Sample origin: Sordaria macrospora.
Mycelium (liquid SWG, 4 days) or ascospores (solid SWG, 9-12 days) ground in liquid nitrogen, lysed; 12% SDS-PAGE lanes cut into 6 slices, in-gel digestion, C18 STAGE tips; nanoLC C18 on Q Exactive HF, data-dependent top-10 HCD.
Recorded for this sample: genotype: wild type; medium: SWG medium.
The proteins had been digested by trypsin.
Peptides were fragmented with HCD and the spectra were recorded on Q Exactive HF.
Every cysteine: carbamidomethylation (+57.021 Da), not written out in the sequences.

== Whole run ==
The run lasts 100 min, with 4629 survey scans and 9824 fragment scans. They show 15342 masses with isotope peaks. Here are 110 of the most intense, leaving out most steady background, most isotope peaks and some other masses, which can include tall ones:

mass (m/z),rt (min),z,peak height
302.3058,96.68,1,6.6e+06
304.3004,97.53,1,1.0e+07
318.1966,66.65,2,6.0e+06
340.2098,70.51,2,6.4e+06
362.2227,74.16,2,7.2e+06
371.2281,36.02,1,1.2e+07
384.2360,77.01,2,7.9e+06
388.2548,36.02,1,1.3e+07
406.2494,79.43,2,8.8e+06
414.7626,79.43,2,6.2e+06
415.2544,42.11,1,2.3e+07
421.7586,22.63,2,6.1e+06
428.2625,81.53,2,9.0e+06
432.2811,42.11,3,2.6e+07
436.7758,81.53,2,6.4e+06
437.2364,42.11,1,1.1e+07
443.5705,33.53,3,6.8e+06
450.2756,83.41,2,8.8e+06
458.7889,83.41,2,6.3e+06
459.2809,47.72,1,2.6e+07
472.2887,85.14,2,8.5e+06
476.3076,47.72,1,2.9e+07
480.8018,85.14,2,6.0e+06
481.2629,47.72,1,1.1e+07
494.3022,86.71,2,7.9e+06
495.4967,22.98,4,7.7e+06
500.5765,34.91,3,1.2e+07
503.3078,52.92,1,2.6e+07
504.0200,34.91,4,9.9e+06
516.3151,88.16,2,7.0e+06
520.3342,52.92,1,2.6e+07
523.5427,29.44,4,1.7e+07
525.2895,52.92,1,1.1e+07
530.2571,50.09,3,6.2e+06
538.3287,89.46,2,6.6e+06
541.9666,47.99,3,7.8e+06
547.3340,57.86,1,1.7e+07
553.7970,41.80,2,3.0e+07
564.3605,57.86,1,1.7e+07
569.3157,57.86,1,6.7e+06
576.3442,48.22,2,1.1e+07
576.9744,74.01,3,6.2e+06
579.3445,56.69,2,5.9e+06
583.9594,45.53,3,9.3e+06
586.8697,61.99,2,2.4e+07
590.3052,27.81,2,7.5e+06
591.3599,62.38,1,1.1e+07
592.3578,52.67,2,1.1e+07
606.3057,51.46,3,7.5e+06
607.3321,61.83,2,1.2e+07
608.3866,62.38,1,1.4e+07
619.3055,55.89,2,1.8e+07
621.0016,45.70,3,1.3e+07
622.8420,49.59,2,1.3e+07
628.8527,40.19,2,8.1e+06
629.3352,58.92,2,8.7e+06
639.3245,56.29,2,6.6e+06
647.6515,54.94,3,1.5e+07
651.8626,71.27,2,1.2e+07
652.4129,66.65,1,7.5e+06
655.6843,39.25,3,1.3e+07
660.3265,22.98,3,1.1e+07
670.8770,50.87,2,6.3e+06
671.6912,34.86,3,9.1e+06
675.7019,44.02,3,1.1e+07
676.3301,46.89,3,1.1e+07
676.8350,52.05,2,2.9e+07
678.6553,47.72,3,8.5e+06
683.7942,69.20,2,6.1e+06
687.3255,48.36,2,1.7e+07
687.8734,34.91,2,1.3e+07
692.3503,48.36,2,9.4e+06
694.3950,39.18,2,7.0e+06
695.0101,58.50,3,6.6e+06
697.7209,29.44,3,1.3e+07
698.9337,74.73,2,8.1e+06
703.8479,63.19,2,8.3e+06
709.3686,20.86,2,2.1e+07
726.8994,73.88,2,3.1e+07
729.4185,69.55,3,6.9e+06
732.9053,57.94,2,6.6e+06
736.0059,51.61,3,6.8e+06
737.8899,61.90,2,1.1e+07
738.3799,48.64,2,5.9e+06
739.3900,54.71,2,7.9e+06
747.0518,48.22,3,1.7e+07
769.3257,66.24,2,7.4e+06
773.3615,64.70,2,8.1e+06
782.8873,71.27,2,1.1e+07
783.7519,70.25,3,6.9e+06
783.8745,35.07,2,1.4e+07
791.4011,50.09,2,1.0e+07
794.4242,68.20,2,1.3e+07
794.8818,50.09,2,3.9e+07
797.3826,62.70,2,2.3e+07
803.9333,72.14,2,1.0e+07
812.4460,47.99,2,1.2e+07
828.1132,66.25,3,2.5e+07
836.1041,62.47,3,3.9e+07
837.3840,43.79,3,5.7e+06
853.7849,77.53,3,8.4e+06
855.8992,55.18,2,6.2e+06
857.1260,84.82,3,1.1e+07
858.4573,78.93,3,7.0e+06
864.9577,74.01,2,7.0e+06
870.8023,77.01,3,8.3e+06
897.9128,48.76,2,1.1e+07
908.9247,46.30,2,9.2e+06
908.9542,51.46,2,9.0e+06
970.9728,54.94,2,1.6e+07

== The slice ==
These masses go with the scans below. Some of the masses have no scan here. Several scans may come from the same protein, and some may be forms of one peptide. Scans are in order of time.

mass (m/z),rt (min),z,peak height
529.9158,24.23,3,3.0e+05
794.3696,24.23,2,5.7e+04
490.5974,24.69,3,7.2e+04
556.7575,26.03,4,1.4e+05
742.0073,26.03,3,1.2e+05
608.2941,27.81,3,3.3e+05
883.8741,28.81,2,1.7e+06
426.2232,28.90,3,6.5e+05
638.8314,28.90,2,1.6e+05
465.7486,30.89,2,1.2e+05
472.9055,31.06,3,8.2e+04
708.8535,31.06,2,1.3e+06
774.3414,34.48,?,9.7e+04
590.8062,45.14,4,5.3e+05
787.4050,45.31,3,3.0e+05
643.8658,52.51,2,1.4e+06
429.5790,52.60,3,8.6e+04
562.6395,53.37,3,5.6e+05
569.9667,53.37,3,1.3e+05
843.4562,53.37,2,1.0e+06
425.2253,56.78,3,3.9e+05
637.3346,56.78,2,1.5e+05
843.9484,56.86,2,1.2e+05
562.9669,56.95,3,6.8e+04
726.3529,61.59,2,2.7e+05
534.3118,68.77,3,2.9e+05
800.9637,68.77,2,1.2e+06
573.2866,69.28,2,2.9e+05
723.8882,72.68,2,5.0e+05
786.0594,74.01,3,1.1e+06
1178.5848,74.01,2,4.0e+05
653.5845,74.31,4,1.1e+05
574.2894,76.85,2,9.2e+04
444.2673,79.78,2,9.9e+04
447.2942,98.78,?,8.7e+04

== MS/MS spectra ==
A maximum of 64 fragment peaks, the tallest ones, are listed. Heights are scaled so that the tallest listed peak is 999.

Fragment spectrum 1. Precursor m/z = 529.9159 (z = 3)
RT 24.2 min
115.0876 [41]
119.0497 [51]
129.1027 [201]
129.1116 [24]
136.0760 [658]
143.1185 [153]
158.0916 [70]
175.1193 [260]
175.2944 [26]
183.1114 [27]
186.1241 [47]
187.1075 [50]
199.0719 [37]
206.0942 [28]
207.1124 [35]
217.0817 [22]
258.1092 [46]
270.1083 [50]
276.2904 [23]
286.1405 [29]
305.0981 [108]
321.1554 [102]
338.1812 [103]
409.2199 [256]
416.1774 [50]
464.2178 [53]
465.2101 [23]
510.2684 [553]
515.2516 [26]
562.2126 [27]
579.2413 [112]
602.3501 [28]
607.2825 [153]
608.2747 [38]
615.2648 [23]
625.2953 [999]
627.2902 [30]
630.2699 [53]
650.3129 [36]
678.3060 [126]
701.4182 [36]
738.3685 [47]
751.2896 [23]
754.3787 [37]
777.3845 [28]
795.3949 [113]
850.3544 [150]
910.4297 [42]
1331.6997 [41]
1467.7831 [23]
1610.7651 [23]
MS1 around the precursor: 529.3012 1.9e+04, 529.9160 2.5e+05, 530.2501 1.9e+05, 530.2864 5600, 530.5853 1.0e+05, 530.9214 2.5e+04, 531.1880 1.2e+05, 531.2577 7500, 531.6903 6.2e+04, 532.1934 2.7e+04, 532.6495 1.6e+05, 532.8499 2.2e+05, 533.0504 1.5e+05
Likeliest peptide: YGKDDVDGIDTAYR [firm, 99%]
Labelled peaks: 136.08: immonium Y | 158.09: y1-NH3 | 175.12: y1 | 186.12: GK internal | 199.07: DT-H2O internal | 217.08: DT internal | 286.14: DGI internal | 321.16: y2-NH3 | 338.18: y2 | 409.22: y3 | 416.18: GKDD internal | 464.22: b4 | 510.27: y4 | 562.21: b5-NH3 | 579.24: b5 | 607.28: y5-H2O | 608.27: y5-NH3 | 625.30: y5 | 650.31: a6 | 678.31: b6 | 738.37: y6 | 777.38: y7-H2O | 795.39: y7 | 850.35: b8 | 910.43: y8

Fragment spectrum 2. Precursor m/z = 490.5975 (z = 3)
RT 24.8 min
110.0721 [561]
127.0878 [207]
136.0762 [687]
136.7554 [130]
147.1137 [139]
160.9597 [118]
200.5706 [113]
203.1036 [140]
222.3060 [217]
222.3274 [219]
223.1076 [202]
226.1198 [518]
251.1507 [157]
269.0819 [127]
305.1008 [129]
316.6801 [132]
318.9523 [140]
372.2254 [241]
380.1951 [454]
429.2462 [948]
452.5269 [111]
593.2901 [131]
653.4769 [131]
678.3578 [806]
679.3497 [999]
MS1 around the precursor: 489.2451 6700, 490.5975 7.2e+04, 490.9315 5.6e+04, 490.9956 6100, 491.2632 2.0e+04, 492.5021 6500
Likeliest peptide: LEHINALSYGPQK [firm, 99%]
Labelled peaks: 110.07: immonium H | 136.08: immonium Y | 147.11: y1 | 226.12: PQ internal | 251.15: HI internal | 372.23: y3 | 380.20: b3 | 429.25: y4 | 678.36: b6 | 679.35: y6

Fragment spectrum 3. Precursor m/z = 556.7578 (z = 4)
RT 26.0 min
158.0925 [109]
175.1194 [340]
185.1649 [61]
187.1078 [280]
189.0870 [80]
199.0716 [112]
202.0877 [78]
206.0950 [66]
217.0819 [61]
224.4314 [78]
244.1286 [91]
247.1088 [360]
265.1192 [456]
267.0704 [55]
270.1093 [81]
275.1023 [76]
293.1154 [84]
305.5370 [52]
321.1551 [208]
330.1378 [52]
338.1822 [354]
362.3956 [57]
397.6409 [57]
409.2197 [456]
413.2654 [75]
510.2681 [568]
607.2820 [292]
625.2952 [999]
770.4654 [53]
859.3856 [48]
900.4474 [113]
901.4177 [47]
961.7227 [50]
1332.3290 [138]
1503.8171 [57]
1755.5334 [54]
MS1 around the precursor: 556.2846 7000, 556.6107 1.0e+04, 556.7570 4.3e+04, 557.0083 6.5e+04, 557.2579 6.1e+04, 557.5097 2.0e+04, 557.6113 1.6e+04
Relative to scan 1, this peptide measures about 636.28 Da heavier. Recurring here: scan 1's y1, y2, y3, y4 and y5.
Likeliest peptide: EYTDKYGKDDVDGIDTAYR [good, 90%]
Labelled peaks: 158.09: y1-NH3 | 175.12: y1 | 189.09: TD-CO internal | 199.07: TD-H2O internal | 217.08: TD internal | 244.13: DK internal | 265.12: a2 | 275.10: b2-H2O | 293.12: b2 | 321.16: y2-NH3 | 338.18: y2 | 409.22: y3 | 510.27: y4 | 607.28: y5-H2O | 625.30: y5

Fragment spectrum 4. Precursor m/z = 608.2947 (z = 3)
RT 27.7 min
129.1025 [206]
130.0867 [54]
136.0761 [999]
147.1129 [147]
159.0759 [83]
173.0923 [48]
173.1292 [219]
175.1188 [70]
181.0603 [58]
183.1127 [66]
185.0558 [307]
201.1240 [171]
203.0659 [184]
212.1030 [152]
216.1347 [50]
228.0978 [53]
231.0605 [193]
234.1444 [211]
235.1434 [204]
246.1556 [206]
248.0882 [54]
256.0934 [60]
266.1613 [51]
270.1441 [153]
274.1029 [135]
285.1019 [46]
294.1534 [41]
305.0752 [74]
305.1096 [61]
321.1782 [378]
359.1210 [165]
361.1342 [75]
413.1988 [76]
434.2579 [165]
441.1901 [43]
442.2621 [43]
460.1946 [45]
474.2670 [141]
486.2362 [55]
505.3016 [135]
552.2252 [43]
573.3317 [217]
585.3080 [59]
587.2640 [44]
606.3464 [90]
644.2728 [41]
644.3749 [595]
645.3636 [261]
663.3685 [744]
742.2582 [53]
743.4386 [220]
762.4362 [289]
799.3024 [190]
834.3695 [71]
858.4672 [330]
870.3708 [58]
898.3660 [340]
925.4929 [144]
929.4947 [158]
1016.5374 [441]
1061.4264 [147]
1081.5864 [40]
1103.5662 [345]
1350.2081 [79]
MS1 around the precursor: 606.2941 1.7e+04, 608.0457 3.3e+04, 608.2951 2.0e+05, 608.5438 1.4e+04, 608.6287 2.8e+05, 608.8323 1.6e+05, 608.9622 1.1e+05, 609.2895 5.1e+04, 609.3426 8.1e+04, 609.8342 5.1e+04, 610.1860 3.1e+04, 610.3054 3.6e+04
Likeliest peptide: DDQVM(+15.99)HGVYVGTALSSK [firm, 99%]
Labelled peaks: 129.10: y1-H2O | 130.09: y1-NH3 | 136.08: immonium Y | 147.11: y1 | 159.08: GT internal | 173.09: TA internal | 203.07: a2 | 216.13: y2-H2O | 231.06: b2 | 234.14: y2 | 285.10: M(+15.99)H internal | 294.15: HGV internal | 321.18: y3 | 359.12: b3 | 434.26: y4 | 441.19: VM(+15.99)HG internal | 505.30: y5 | 606.35: y6 | 645.36: y7-H2O | 663.37: y7 | 762.44: y8 | 799.30: b7 | 834.37: b8-CH4SO | 870.37: a8 | 898.37: b8 | 925.49: y9 | 1061.43: b9 | 1081.59: y11
Likely also present: ISSADVAVVEAR/2 at m/z 608.83, with 175.12: y1 | 201.12: b2 | 246.16: y2 | 474.27: y4 | 573.33: y5 | 644.37: y6 | 743.44: y7 | 858.47: y8 | 1016.54: y10 | 1103.57: y11

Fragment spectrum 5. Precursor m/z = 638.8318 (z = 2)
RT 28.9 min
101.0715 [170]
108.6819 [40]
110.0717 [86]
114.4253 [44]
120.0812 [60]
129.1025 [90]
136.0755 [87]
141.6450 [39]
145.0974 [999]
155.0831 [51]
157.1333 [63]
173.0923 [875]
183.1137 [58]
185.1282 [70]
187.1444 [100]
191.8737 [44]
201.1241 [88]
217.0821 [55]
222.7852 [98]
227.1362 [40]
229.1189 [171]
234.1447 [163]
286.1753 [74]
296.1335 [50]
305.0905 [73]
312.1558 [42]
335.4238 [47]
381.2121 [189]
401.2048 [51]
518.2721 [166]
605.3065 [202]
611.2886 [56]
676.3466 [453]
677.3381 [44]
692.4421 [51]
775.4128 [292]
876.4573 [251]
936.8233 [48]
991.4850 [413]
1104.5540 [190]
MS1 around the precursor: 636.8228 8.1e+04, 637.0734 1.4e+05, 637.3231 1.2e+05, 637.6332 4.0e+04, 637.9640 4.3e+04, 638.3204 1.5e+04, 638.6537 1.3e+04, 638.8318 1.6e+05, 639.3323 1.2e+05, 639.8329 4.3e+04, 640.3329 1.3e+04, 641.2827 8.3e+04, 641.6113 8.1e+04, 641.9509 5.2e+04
Likeliest peptide: TALDTVASHFSK [firm, 99%]
Labelled peaks: 110.07: immonium H | 120.08: immonium F | 129.10: y1-H2O | 145.10: a2 | 155.08: b2-H2O | 157.13: AL-CO internal | 173.09: b2 | 183.11: TV-H2O internal | 185.13: AL internal | 201.12: TV internal | 217.08: DT internal | 229.12: LD internal | 234.14: y2 | 286.18: b3 | 296.13: ASH internal | 381.21: y3 | 401.20: b4 | 518.27: y4 | 605.31: y5 | 676.35: y6 | 775.41: y7 | 876.46: y8 | 991.49: y9 | 1104.55: y10

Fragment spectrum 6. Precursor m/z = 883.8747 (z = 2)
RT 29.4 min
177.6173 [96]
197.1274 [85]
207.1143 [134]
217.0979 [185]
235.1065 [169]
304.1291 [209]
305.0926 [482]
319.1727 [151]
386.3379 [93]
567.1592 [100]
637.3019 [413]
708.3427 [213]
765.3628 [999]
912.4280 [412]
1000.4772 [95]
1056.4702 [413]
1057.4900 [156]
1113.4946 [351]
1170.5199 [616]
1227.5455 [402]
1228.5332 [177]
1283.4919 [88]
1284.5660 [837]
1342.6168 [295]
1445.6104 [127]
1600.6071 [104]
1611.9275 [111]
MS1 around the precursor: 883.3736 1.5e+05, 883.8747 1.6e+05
Likeliest peptide: unassigned

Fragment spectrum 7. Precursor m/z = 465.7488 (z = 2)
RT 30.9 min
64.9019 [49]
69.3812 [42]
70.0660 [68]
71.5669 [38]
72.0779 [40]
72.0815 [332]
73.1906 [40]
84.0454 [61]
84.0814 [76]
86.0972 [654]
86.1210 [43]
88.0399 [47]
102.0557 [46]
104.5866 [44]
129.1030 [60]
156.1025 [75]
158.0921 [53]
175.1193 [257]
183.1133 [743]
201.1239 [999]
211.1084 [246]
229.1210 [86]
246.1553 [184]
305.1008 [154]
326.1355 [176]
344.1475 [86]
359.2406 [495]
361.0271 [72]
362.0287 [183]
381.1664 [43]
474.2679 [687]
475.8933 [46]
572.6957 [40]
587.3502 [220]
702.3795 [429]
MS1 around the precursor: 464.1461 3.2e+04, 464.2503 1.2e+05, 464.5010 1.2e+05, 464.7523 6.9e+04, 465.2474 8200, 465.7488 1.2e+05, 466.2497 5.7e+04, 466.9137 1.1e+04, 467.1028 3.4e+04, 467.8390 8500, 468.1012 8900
Likeliest peptide: EVDLDLAR [firm, 99%]
Labelled peaks: 72.08: immonium V | 84.05: immonium E-H2O | 86.10: immonium L/I | 88.04: immonium D | 102.06: a1 | 158.09: y1-NH3 | 175.12: y1 | 201.12: a2 | 211.11: b2-H2O | 229.12: b2 | 246.16: y2 | 326.14: b3-H2O | 344.15: b3 | 359.24: y3 | 474.27: y4 | 587.35: y5 | 702.38: y6

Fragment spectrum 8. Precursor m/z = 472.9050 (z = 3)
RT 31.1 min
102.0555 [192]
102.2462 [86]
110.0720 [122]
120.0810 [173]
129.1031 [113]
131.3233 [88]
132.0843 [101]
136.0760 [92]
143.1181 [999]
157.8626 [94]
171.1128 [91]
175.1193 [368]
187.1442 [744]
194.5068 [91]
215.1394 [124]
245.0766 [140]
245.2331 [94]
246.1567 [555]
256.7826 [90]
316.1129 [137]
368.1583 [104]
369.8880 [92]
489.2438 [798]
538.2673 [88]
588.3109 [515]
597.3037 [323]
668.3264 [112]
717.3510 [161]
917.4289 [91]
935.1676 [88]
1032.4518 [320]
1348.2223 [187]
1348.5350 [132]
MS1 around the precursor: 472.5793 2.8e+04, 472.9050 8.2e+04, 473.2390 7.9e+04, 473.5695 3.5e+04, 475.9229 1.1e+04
Likeliest peptide: GLTIDEAEVNEAR [firm, 99%]
Labelled peaks: 102.06: immonium E | 143.12: a2 | 171.11: b2 | 175.12: y1 | 187.14: LT-CO internal | 215.14: LT internal | 245.08: DE internal | 246.16: y2 | 316.11: DEA internal | 489.24: y4 | 588.31: y5 | 717.35: y6 | 917.43: y8 | 1032.45: y9

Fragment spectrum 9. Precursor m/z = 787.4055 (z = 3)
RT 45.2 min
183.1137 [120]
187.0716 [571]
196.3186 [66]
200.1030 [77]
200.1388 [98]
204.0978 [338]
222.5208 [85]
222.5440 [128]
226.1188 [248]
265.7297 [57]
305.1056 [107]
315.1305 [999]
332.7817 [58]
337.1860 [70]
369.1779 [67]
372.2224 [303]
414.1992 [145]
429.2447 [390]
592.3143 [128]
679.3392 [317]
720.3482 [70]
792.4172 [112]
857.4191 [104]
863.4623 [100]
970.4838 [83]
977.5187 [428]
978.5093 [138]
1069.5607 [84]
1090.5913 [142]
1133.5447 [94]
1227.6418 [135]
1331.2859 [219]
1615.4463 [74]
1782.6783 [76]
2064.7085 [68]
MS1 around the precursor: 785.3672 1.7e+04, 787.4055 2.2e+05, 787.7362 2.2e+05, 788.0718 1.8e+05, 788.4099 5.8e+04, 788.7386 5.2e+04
Relative to scan 2, the neutral mass is about 890.42 Da heavier. Shared peaks include scan 2's y3, y4 and y6.
Likeliest peptide: DAQVFSDKLEHINALSYGPQK [firm, 99%]
Labelled peaks: 187.07: b2 | 200.10: AQ internal | 226.12: PQ internal | 315.13: b3 | 372.22: y3 | 414.20: b4 | 429.24: y4 | 592.31: y5 | 679.34: y6 | 792.42: y7 | 863.46: y8 | 977.52: y9 | 1090.59: y10 | 1133.54: b10 | 1227.64: y11

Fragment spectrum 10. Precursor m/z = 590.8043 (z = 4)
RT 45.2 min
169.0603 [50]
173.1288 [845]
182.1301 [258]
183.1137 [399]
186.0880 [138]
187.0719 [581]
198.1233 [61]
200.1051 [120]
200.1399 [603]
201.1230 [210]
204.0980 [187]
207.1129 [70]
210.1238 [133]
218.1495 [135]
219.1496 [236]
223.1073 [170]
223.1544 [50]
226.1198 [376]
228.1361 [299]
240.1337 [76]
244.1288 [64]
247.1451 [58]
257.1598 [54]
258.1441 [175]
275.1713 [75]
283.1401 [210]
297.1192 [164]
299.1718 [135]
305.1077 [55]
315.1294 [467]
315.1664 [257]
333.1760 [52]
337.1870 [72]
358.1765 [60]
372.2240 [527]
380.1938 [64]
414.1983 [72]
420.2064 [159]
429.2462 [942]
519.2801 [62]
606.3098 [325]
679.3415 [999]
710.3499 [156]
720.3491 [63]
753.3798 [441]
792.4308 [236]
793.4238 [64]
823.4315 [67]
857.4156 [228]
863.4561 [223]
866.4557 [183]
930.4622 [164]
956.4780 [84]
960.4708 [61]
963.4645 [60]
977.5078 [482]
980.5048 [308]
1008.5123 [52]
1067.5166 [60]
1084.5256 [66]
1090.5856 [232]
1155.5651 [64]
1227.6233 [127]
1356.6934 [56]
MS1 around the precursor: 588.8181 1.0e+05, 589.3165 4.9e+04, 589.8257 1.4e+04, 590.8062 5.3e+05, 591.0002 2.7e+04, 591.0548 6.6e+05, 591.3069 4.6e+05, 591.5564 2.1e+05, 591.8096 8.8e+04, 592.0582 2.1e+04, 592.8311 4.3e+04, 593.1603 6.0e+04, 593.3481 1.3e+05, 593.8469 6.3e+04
Same neutral mass as scan 9, in a different charge state and at about the same time. Recurring here: that scan's b4, y3, y4, y6, y7, y8, y9 and y10.
Likeliest peptide: DAQVFSDKLEHINALSYGPQK [firm, 99%]
Labelled peaks: 169.06: b2-H2O | 187.07: b2 | 257.16: y2-H2O | 258.14: y2-NH3 | 275.17: y2 | 283.14: GPQ internal | 297.12: b3-H2O | 299.17: AQV internal | 315.13: b3 | 372.22: y3 | 380.19: LEH internal | 414.20: b4 | 429.25: y4 | 679.34: y6 | 792.43: y7 | 863.46: y8 | 960.47: y9-NH3 | 977.51: y9 | 1090.59: y10 | 1356.69: y12
Likely also present: SLNLFSVSDAK/2 at m/z 590.81, with 201.12: b2 | 218.15: y2 | 315.17: b3 | 333.18: y3 | 420.21: y4 | 519.28: y5 | 606.31: y6 | 753.38: y7 | 980.50: y9

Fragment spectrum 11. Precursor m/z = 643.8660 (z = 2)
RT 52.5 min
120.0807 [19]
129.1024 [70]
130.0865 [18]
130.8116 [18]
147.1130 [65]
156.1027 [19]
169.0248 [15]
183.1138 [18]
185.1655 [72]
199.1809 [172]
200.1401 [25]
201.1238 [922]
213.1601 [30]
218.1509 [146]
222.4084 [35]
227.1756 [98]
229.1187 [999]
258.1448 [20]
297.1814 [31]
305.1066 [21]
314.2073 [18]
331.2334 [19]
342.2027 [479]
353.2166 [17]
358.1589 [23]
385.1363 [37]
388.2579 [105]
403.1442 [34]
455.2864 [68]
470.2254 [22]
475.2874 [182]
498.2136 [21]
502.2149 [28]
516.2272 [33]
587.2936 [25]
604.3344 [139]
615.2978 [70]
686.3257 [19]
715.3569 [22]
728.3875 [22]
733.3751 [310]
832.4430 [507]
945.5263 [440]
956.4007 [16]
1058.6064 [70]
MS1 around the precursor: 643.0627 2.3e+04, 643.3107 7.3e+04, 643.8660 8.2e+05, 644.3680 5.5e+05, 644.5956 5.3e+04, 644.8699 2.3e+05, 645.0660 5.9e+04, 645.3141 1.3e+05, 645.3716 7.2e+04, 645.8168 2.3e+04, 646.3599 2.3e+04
Likeliest peptide: DLIIVEESGIAK [firm, 99%]
Labelled peaks: 129.10: y1-H2O | 130.09: y1-NH3 | 147.11: y1 | 185.17: IV-CO internal | 199.18: LI-CO internal | 200.14: y2-H2O | 201.12: a2 | 213.16: IV internal | 218.15: y2 | 227.18: LI internal | 229.12: b2 | 258.14: SGI internal | 314.21: a3 | 331.23: y3 | 342.20: b3 | 358.16: VEE internal | 388.26: y4 | 403.14: EESG internal | 455.29: b4 | 475.29: y5 | 604.33: y6 | 715.36: y7-H2O | 733.38: y7 | 832.44: y8 | 945.53: y9 | 1058.61: y10

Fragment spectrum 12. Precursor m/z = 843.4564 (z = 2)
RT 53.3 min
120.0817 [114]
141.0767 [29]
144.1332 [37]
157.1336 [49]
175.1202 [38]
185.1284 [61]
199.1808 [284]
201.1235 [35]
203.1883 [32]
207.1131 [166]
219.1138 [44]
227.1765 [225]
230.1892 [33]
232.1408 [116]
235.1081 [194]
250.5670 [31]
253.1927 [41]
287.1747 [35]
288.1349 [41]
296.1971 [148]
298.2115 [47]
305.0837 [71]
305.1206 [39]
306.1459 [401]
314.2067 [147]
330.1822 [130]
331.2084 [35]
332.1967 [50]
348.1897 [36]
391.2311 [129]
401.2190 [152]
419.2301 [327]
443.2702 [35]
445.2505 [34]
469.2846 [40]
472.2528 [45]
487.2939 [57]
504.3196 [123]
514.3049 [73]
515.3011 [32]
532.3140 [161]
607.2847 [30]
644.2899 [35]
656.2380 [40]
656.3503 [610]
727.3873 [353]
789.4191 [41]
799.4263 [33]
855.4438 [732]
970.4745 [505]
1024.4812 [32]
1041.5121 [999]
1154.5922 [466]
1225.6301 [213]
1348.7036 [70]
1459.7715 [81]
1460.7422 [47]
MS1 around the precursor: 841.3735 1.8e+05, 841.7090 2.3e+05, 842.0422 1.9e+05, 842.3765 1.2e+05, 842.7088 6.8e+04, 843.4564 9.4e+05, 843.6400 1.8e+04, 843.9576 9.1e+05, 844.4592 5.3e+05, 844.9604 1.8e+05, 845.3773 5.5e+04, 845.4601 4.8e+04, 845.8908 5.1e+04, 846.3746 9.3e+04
Likeliest peptide: LLSFAIADGAAPNNVGR [firm, 99%]
Labelled peaks: 120.08: immonium F | 157.13: AI-CO internal | 175.12: y1 | 185.13: AI internal | 199.18: a2 | 201.12: LS internal | 207.11: SF-CO internal | 219.11: FA internal | 227.18: b2 | 232.14: y2 | 235.11: SF internal | 288.13: SFA-H2O internal | 296.20: b3-H2O | 306.15: SFA internal | 314.21: b3 | 330.18: LSF-H2O internal | 331.21: y3 | 332.20: FAI internal | 348.19: LSF internal | 419.23: LSFA internal | 443.27: b4-H2O | 445.25: y4 | 504.32: a5 | 514.30: b5-H2O | 532.31: b5 | 656.35: y6 | 727.39: y7 | 855.44: y9 | 970.47: y10 | 1024.48: y11-NH3 | 1041.51: y11 | 1154.59: y12 | 1225.63: y13

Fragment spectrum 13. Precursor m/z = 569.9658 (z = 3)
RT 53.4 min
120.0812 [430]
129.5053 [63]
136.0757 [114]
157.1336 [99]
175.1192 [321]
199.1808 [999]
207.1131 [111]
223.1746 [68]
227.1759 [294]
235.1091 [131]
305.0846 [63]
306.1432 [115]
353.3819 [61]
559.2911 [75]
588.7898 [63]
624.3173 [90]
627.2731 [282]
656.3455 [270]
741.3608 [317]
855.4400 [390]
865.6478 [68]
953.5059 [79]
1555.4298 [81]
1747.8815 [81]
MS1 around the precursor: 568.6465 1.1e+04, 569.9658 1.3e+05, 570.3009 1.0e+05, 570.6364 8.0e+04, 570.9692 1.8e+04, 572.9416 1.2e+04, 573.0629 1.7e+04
Likeliest peptide: LLSFAIADGAAPNNVGR, carrying a sodium ion in place of a proton (+21.982 Da) at an undetermined site [tentative, 40%]; something else [tentative, 60%]
Labelled peaks: 120.08: immonium F | 175.12: y1 | 199.18: a2 | 207.11: SF-CO internal | 227.18: b2 | 235.11: SF internal | 306.14: SFA internal | 559.29: y5 | 588.79: y12 2+ | 624.32: y13 2+ | 656.35: y6 | 741.36: y15 2+ | 855.44: y9

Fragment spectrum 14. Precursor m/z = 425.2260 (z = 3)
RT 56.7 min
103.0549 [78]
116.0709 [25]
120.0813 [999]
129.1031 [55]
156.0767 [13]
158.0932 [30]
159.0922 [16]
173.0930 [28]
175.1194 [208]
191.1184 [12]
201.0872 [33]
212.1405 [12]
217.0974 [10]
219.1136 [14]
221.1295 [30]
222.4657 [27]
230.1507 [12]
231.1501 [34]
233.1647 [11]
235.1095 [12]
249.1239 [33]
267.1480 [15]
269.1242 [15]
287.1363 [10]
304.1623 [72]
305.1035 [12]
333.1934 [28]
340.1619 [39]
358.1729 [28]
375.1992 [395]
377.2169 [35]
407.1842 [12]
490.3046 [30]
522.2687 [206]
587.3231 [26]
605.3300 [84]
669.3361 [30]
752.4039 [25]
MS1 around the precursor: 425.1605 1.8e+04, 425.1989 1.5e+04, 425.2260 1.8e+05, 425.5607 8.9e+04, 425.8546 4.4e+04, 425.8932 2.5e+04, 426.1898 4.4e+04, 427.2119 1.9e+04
Likeliest peptide: KTFLDFFAER [firm, 99%]
Labelled peaks: 120.08: immonium F | 158.09: y1-NH3 | 173.09: AE-CO internal | 175.12: y1 | 191.12: FA-CO internal | 201.09: AE internal | 212.14: b2-H2O | 219.11: FA internal | 221.13: TF-CO internal | 230.15: b2 | 249.12: TF internal | 287.14: y2-NH3 | 304.16: y2 | 358.17: y3-NH3 | 375.20: y3 | 377.22: b3 | 490.30: b4 | 522.27: y4 | 587.32: b5-H2O | 605.33: b5 | 669.34: y5 | 752.40: b6

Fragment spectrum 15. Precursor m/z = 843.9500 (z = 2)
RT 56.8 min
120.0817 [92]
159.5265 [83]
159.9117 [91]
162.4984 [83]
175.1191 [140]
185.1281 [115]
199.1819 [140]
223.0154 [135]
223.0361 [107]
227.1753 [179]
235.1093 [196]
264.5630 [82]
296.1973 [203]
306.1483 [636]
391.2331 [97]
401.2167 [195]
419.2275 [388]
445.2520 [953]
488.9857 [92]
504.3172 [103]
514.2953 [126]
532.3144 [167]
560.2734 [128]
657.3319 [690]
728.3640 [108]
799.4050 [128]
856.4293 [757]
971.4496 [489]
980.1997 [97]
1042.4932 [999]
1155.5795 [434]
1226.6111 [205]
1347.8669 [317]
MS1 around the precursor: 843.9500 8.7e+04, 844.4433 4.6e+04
Compared with scan 12, the neutral mass is about 0.99 Da heavier. Recurring here: that scan's b2, b5, y1 and y4. Shifted by that mass: scan 12's y6 to 657.33, y7 to 728.36, y9 to 856.43, y10 to 971.45, y11 to 1042.49.
Likeliest peptide: LLSFAIADGAAPN(+0.98)NVGR [good, 95%]
Labelled peaks: 120.08: immonium F | 175.12: y1 | 185.13: AI internal | 199.18: a2 | 227.18: b2 | 235.11: SF internal | 296.20: b3-H2O | 419.23: LSFA internal | 445.25: y4 | 504.32: a5 | 532.31: b5 | 560.27: y5 | 657.33: y6 | 728.36: y7 | 799.41: y8 | 856.43: y9 | 971.45: y10 | 1042.49: y11 | 1155.58: y12 | 1226.61: y13

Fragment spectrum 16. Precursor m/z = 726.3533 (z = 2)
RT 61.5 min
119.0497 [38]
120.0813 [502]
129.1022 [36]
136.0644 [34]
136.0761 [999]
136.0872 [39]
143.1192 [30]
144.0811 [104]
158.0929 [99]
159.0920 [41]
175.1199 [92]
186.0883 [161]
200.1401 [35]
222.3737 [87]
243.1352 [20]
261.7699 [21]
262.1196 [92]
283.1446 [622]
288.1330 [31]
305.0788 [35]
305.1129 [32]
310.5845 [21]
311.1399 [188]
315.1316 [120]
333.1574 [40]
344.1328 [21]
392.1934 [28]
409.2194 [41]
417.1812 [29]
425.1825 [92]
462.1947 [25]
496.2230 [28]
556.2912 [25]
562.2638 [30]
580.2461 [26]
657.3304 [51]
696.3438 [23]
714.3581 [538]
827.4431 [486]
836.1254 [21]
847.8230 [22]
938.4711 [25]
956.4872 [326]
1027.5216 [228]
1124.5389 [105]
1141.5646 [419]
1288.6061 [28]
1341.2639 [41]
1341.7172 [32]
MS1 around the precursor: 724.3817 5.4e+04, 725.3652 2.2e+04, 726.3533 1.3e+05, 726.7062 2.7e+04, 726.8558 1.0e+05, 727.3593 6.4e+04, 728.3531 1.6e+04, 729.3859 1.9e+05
Likeliest peptide: YFNAEIGTFFSR [firm, 99%]
Labelled peaks: 120.08: immonium F | 136.08: immonium Y | 158.09: y1-NH3 | 175.12: y1 | 186.09: NA internal | 243.14: EI internal | 262.12: FN internal | 283.14: a2 | 311.14: b2 | 315.13: NAE internal | 333.16: FNA internal | 392.19: y3-NH3 | 409.22: y3 | 425.18: b3 | 496.22: b4 | 556.29: y4 | 657.33: y5 | 696.34: y6-H2O | 714.36: y6 | 827.44: y7 | 938.47: y8-H2O | 956.49: y8 | 1027.52: y9 | 1124.54: y10-NH3 | 1141.56: y10

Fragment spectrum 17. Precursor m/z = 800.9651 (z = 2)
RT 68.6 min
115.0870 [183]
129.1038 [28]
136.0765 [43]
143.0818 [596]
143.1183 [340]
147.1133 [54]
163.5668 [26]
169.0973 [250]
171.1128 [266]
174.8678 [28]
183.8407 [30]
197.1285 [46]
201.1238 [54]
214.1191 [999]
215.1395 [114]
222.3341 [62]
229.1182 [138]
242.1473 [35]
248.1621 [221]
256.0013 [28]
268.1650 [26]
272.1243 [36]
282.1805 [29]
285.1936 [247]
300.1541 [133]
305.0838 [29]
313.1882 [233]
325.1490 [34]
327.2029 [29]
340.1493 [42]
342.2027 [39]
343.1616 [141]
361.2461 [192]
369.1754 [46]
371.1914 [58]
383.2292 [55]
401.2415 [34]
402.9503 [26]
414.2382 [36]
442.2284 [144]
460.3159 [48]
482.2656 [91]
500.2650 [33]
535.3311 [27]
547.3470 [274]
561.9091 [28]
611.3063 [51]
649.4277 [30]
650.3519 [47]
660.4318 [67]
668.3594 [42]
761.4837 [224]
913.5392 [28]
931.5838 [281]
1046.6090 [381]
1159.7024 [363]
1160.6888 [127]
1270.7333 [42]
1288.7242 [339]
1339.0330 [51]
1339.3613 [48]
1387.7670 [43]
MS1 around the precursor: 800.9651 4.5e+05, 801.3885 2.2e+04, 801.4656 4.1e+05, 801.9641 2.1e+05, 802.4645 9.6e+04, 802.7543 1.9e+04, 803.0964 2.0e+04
Likeliest peptide: AAAVELDGLTISVLTK [firm, 99%]
Labelled peaks: 115.09: a2 | 129.10: y1-H2O | 143.08: b2 | 143.12: AV-CO internal | 147.11: y1 | 171.11: AV internal | 197.13: LT-H2O internal | 201.12: IS internal | 214.12: b3 | 215.14: LT internal | 229.12: VE internal | 248.16: y2 | 285.19: a4 | 300.15: AVE internal | 313.19: b4 | 342.20: VEL internal | 361.25: y3 | 371.19: AAVE internal | 401.24: TISV internal | 414.24: a5 | 442.23: b5 | 460.32: y4 | 547.35: y5 | 660.43: y6 | 761.48: y7 | 931.58: y9 | 1046.61: y10 | 1159.70: y11 | 1270.73: y12-H2O | 1288.72: y12

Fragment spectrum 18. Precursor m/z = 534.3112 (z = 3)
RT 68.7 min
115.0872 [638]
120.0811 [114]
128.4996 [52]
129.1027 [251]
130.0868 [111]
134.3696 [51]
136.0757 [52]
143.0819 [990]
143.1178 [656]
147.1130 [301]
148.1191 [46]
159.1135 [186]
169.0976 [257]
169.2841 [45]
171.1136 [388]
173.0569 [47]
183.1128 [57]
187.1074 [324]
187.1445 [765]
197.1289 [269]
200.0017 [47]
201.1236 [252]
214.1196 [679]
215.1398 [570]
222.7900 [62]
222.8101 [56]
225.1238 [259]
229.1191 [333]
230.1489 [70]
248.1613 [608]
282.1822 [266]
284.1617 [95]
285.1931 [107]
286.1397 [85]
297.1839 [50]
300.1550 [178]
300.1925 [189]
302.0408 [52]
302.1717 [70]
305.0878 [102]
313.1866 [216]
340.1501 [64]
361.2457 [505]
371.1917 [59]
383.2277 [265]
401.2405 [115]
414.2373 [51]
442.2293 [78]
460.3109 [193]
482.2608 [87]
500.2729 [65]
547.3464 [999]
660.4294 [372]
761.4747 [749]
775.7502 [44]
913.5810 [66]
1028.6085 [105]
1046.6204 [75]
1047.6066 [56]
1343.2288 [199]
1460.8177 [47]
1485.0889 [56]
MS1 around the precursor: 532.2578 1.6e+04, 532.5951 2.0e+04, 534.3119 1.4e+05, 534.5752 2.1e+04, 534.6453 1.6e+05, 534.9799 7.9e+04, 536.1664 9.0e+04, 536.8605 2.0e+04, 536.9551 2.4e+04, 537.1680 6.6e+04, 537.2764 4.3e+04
Same neutral mass as scan 17, at another charge and at about the same time. Recurring here: scan 17's y1, y2, y3, y4, y5, y6, y7 and y10.
Likeliest peptide: AAAVELDGLTISVLTK [firm, 99%]
Labelled peaks: 115.09: a2 | 129.10: y1-H2O | 130.09: y1-NH3 | 143.08: b2 | 143.12: AV-CO internal | 147.11: y1 | 159.11: SV-CO internal | 169.10: SV-H2O internal | 171.11: AV internal | 173.06: DG internal | 183.11: IS-H2O internal | 187.11: SV internal | 187.14: LT-CO internal | 197.13: LT-H2O internal | 201.12: IS internal | 214.12: b3 | 215.14: LT internal | 229.12: VE internal | 230.15: y2-H2O | 248.16: y2 | 282.18: ISV-H2O internal | 284.16: TIS-H2O internal | 285.19: a4 | 286.14: LDG internal | 300.16: AVE internal | 300.19: ISV internal | 302.17: TIS internal | 313.19: b4 | 361.25: y3 | 371.19: AAVE internal | 401.24: TISV internal | 414.24: a5 | 442.23: b5 | 460.31: y4 | 547.35: y5 | 660.43: y6 | 761.47: y7 | 913.58: y9-H2O | 1028.61: y10-H2O | 1046.62: y10

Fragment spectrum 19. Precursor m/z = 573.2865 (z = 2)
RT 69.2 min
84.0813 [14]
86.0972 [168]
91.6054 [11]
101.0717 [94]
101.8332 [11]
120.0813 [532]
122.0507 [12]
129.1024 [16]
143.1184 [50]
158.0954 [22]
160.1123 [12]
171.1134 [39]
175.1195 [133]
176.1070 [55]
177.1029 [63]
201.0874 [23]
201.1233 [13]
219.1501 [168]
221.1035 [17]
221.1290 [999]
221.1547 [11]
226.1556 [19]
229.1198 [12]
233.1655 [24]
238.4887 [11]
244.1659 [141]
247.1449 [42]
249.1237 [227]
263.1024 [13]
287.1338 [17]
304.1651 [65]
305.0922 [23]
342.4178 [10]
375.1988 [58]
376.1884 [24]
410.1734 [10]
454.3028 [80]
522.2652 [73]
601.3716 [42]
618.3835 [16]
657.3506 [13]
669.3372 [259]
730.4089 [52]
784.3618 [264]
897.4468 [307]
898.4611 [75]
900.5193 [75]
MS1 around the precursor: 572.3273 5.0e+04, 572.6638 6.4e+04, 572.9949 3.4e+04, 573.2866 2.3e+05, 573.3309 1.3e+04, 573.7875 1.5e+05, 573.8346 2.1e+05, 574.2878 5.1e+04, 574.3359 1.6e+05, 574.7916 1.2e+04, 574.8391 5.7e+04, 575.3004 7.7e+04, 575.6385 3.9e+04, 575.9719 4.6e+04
Relative to scan 14, this peptide measures about 128.10 Da lighter. The peaks in common include that scan's y1, y2, y3, y4 and y5. Moved by the same mass: that scan's b3 to 249.12 (b2 here).
Likeliest peptide: TFLDFFAER [firm, 99%]
Labelled peaks: 86.10: immonium L/I | 120.08: immonium F | 158.10: y1-NH3 | 175.12: y1 | 201.09: AE internal | 201.12: LD-CO internal | 221.13: a2 | 229.12: LD internal | 249.12: b2 | 263.10: DF internal | 287.13: y2-NH3 | 304.17: y2 | 375.20: y3 | 376.19: FLD internal | 410.17: DFF internal | 522.27: y4 | 669.34: y5 | 784.36: y6 | 897.45: y7
Likely also present: VFGIEFPLPK/2 at m/z 573.83, with 244.17: y2 | 247.14: b2 | 454.30: y4 | 601.37: y5 | 730.41: y6 | 900.52: y8

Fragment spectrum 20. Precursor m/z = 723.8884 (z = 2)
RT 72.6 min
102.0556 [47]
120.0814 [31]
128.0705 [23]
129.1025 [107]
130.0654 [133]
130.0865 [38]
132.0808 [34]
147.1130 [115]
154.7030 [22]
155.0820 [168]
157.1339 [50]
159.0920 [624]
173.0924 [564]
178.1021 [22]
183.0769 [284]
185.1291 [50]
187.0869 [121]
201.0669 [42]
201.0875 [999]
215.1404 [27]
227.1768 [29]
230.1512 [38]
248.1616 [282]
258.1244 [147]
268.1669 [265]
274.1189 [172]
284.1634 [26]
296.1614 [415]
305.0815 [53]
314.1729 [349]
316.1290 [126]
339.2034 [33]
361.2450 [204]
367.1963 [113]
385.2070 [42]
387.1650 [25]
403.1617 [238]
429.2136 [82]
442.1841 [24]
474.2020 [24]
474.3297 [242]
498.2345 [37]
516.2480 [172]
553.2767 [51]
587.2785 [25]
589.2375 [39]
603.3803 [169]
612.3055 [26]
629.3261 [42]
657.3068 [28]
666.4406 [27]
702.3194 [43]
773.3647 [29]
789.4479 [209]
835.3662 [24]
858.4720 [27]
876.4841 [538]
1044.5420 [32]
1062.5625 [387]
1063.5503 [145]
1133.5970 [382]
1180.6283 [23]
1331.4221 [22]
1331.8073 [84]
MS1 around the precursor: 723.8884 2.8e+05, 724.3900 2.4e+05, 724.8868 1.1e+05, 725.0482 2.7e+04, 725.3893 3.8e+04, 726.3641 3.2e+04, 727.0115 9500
Likeliest peptide: EAIAWSWELLTK [firm, 99%]
Labelled peaks: 102.06: a1 | 129.10: y1-H2O | 130.09: y1-NH3 | 147.11: y1 | 157.13: AI-CO internal | 159.09: immonium W | 173.09: a2 | 183.08: b2-H2O | 185.13: AI internal | 201.09: b2 | 215.14: LT internal | 227.18: LL internal | 230.15: y2-H2O | 248.16: y2 | 258.12: AW internal | 274.12: WS internal | 296.16: b3-H2O | 314.17: b3 | 316.13: WE internal | 361.25: y3 | 367.20: b4-H2O | 385.21: b4 | 403.16: SWE internal | 429.21: WEL internal | 474.33: y4 | 516.25: SWEL internal | 553.28: b5-H2O | 589.24: WSWE internal | 603.38: y5 | 789.45: y6 | 858.47: y7-H2O | 876.48: y7 | 1044.54: y8-H2O | 1062.56: y8 | 1133.60: y9

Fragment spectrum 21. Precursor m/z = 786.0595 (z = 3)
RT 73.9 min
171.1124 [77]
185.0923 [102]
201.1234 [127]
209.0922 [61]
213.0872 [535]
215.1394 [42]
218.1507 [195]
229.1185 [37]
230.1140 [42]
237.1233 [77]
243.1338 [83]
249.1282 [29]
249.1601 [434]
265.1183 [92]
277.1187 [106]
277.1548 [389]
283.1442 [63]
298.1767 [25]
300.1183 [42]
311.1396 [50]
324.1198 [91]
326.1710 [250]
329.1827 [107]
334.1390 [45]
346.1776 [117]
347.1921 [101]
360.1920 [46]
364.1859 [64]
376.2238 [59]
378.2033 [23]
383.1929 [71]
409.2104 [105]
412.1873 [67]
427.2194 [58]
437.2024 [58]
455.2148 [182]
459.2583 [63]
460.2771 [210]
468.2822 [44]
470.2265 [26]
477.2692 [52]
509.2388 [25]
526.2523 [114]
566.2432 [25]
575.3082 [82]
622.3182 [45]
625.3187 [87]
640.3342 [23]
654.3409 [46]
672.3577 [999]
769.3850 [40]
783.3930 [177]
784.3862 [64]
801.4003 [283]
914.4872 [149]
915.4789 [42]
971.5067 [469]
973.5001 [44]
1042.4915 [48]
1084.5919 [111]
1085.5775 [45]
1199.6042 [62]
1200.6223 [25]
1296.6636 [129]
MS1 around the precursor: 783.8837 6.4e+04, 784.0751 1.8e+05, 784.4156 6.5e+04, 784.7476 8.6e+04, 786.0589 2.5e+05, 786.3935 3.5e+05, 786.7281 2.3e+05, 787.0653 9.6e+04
Likeliest peptide: LYVTYFEGSPDLGLEPDLEAK [firm, 99%]
Labelled peaks: 171.11: LG internal | 185.09: SP internal | 201.12: y2-NH3 | 213.09: PD internal | 215.14: LE-CO internal | 218.15: y2 | 229.12: DL internal | 237.12: TY-CO internal | 243.13: LE internal | 249.16: a2 | 265.12: TY internal | 277.12: FE internal | 277.15: b2 | 283.14: YF-CO internal | 300.12: SPD internal | 311.14: YF internal | 326.17: PDL internal | 329.18: y3-H2O | 334.14: FEG internal | 346.18: YVT-H2O internal | 347.19: y3 | 364.19: YVT internal | 376.22: b3 | 383.19: PDLG internal | 412.19: TYF internal | 455.21: LEPD internal | 459.26: b4-H2O | 460.28: y4 | 477.27: b4 | 526.25: PDLEA internal | 575.31: y5 | 622.32: b5-H2O | 625.32: PDLGLE internal | 640.33: b5 | 654.34: y6-H2O | 672.36: y6 | 769.39: b6-H2O | 783.39: y7-H2O | 801.40: y7 | 914.49: y8 | 971.51: y9 | 1042.49: b9-H2O | 1084.59: y10 | 1296.66: y12

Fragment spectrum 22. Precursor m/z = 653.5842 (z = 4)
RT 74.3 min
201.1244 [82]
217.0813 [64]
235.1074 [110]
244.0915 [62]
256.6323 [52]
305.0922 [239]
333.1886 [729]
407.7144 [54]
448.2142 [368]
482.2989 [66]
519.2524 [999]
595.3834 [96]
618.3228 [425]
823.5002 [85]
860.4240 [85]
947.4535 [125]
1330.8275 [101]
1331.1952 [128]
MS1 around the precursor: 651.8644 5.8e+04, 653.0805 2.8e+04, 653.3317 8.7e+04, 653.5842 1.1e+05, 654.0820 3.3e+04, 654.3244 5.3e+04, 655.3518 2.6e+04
Likeliest peptide: TPLGLLLDNTNFYAESGGQVADTGR selected as M+2 [good, 85%]; something else [speculative, 15%]
Labelled peaks: 217.08: ES internal | 235.11: YA internal | 333.19: y3 | 448.21: y4 | 482.30: b5 | 519.25: y5 | 595.38: b6 | 618.32: y6 | 823.50: b8 | 860.42: y9 | 947.45: y10

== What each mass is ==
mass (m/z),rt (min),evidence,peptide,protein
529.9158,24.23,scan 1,YGKDDVDGIDTAYR,ALA1
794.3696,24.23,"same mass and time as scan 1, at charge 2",YGKDDVDGIDTAYR,ALA1
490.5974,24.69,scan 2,LEHINALSYGPQK,ALA1
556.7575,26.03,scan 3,EYTDKYGKDDVDGIDTAYR,ALA1
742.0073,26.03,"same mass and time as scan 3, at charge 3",EYTDKYGKDDVDGIDTAYR,ALA1
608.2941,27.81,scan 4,DDQVM(+15.99)HGVYVGTALSSK,ALA1
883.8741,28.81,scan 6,unassigned,-
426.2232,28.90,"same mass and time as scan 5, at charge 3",TALDTVASHFSK,ALA1
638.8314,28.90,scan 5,TALDTVASHFSK,ALA1
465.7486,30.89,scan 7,EVDLDLAR,ALA1
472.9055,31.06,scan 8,GLTIDEAEVNEAR,ALA1
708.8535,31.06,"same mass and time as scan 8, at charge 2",GLTIDEAEVNEAR,ALA1
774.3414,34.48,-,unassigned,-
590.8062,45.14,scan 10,DAQVFSDKLEHINALSYGPQK,ALA1
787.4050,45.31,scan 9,DAQVFSDKLEHINALSYGPQK,ALA1
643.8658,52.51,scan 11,DLIIVEESGIAK,ALA1
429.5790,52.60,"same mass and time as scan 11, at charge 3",DLIIVEESGIAK,ALA1
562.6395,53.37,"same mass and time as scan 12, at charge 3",LLSFAIADGAAPNNVGR,ALA1
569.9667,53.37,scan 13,"LLSFAIADGAAPNNVGR plus a sodium ion in place of a proton (+21.982 Da), site not determined (only a guess)","ALA1, if the peptide is right"
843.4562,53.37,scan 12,LLSFAIADGAAPNNVGR,ALA1
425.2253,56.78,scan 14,KTFLDFFAER,ALA1
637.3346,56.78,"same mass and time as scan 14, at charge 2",KTFLDFFAER,ALA1
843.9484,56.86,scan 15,LLSFAIADGAAPN(+0.98)NVGR,ALA1
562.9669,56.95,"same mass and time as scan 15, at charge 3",LLSFAIADGAAPN(+0.98)NVGR,ALA1
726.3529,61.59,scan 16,YFNAEIGTFFSR,ALA1
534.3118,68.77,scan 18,AAAVELDGLTISVLTK,ALA1
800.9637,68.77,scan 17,AAAVELDGLTISVLTK,ALA1
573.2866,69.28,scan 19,TFLDFFAER,ALA1
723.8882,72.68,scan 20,EAIAWSWELLTK,ALA1
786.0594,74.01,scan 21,LYVTYFEGSPDLGLEPDLEAK,ALA1
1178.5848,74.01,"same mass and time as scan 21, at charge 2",LYVTYFEGSPDLGLEPDLEAK,ALA1
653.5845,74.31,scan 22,TPLGLLLDNTNFYAESGGQVADTGR selected as M+2,ALA1
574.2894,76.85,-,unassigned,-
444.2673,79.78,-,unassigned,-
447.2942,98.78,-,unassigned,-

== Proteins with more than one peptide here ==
- Scans 1, 2, 3, 4, 5, 7, 8, 9, 10, 11, 12, 14, 15, 16, 17, 18, 19, 20, 21 and 22: 17 peptides of Alanine--tRNA ligase (ALA1, A0A8S8ZG11). These scans cover residues 155-164, 256-267, 276-296, 422-440, 448-464, 482-493, 580-592, 664-688, 808-815, 874-885, 904-924, 930-945, 973-984 and 1030-1046 of its 1102 residues. Scan 13 may belong here too.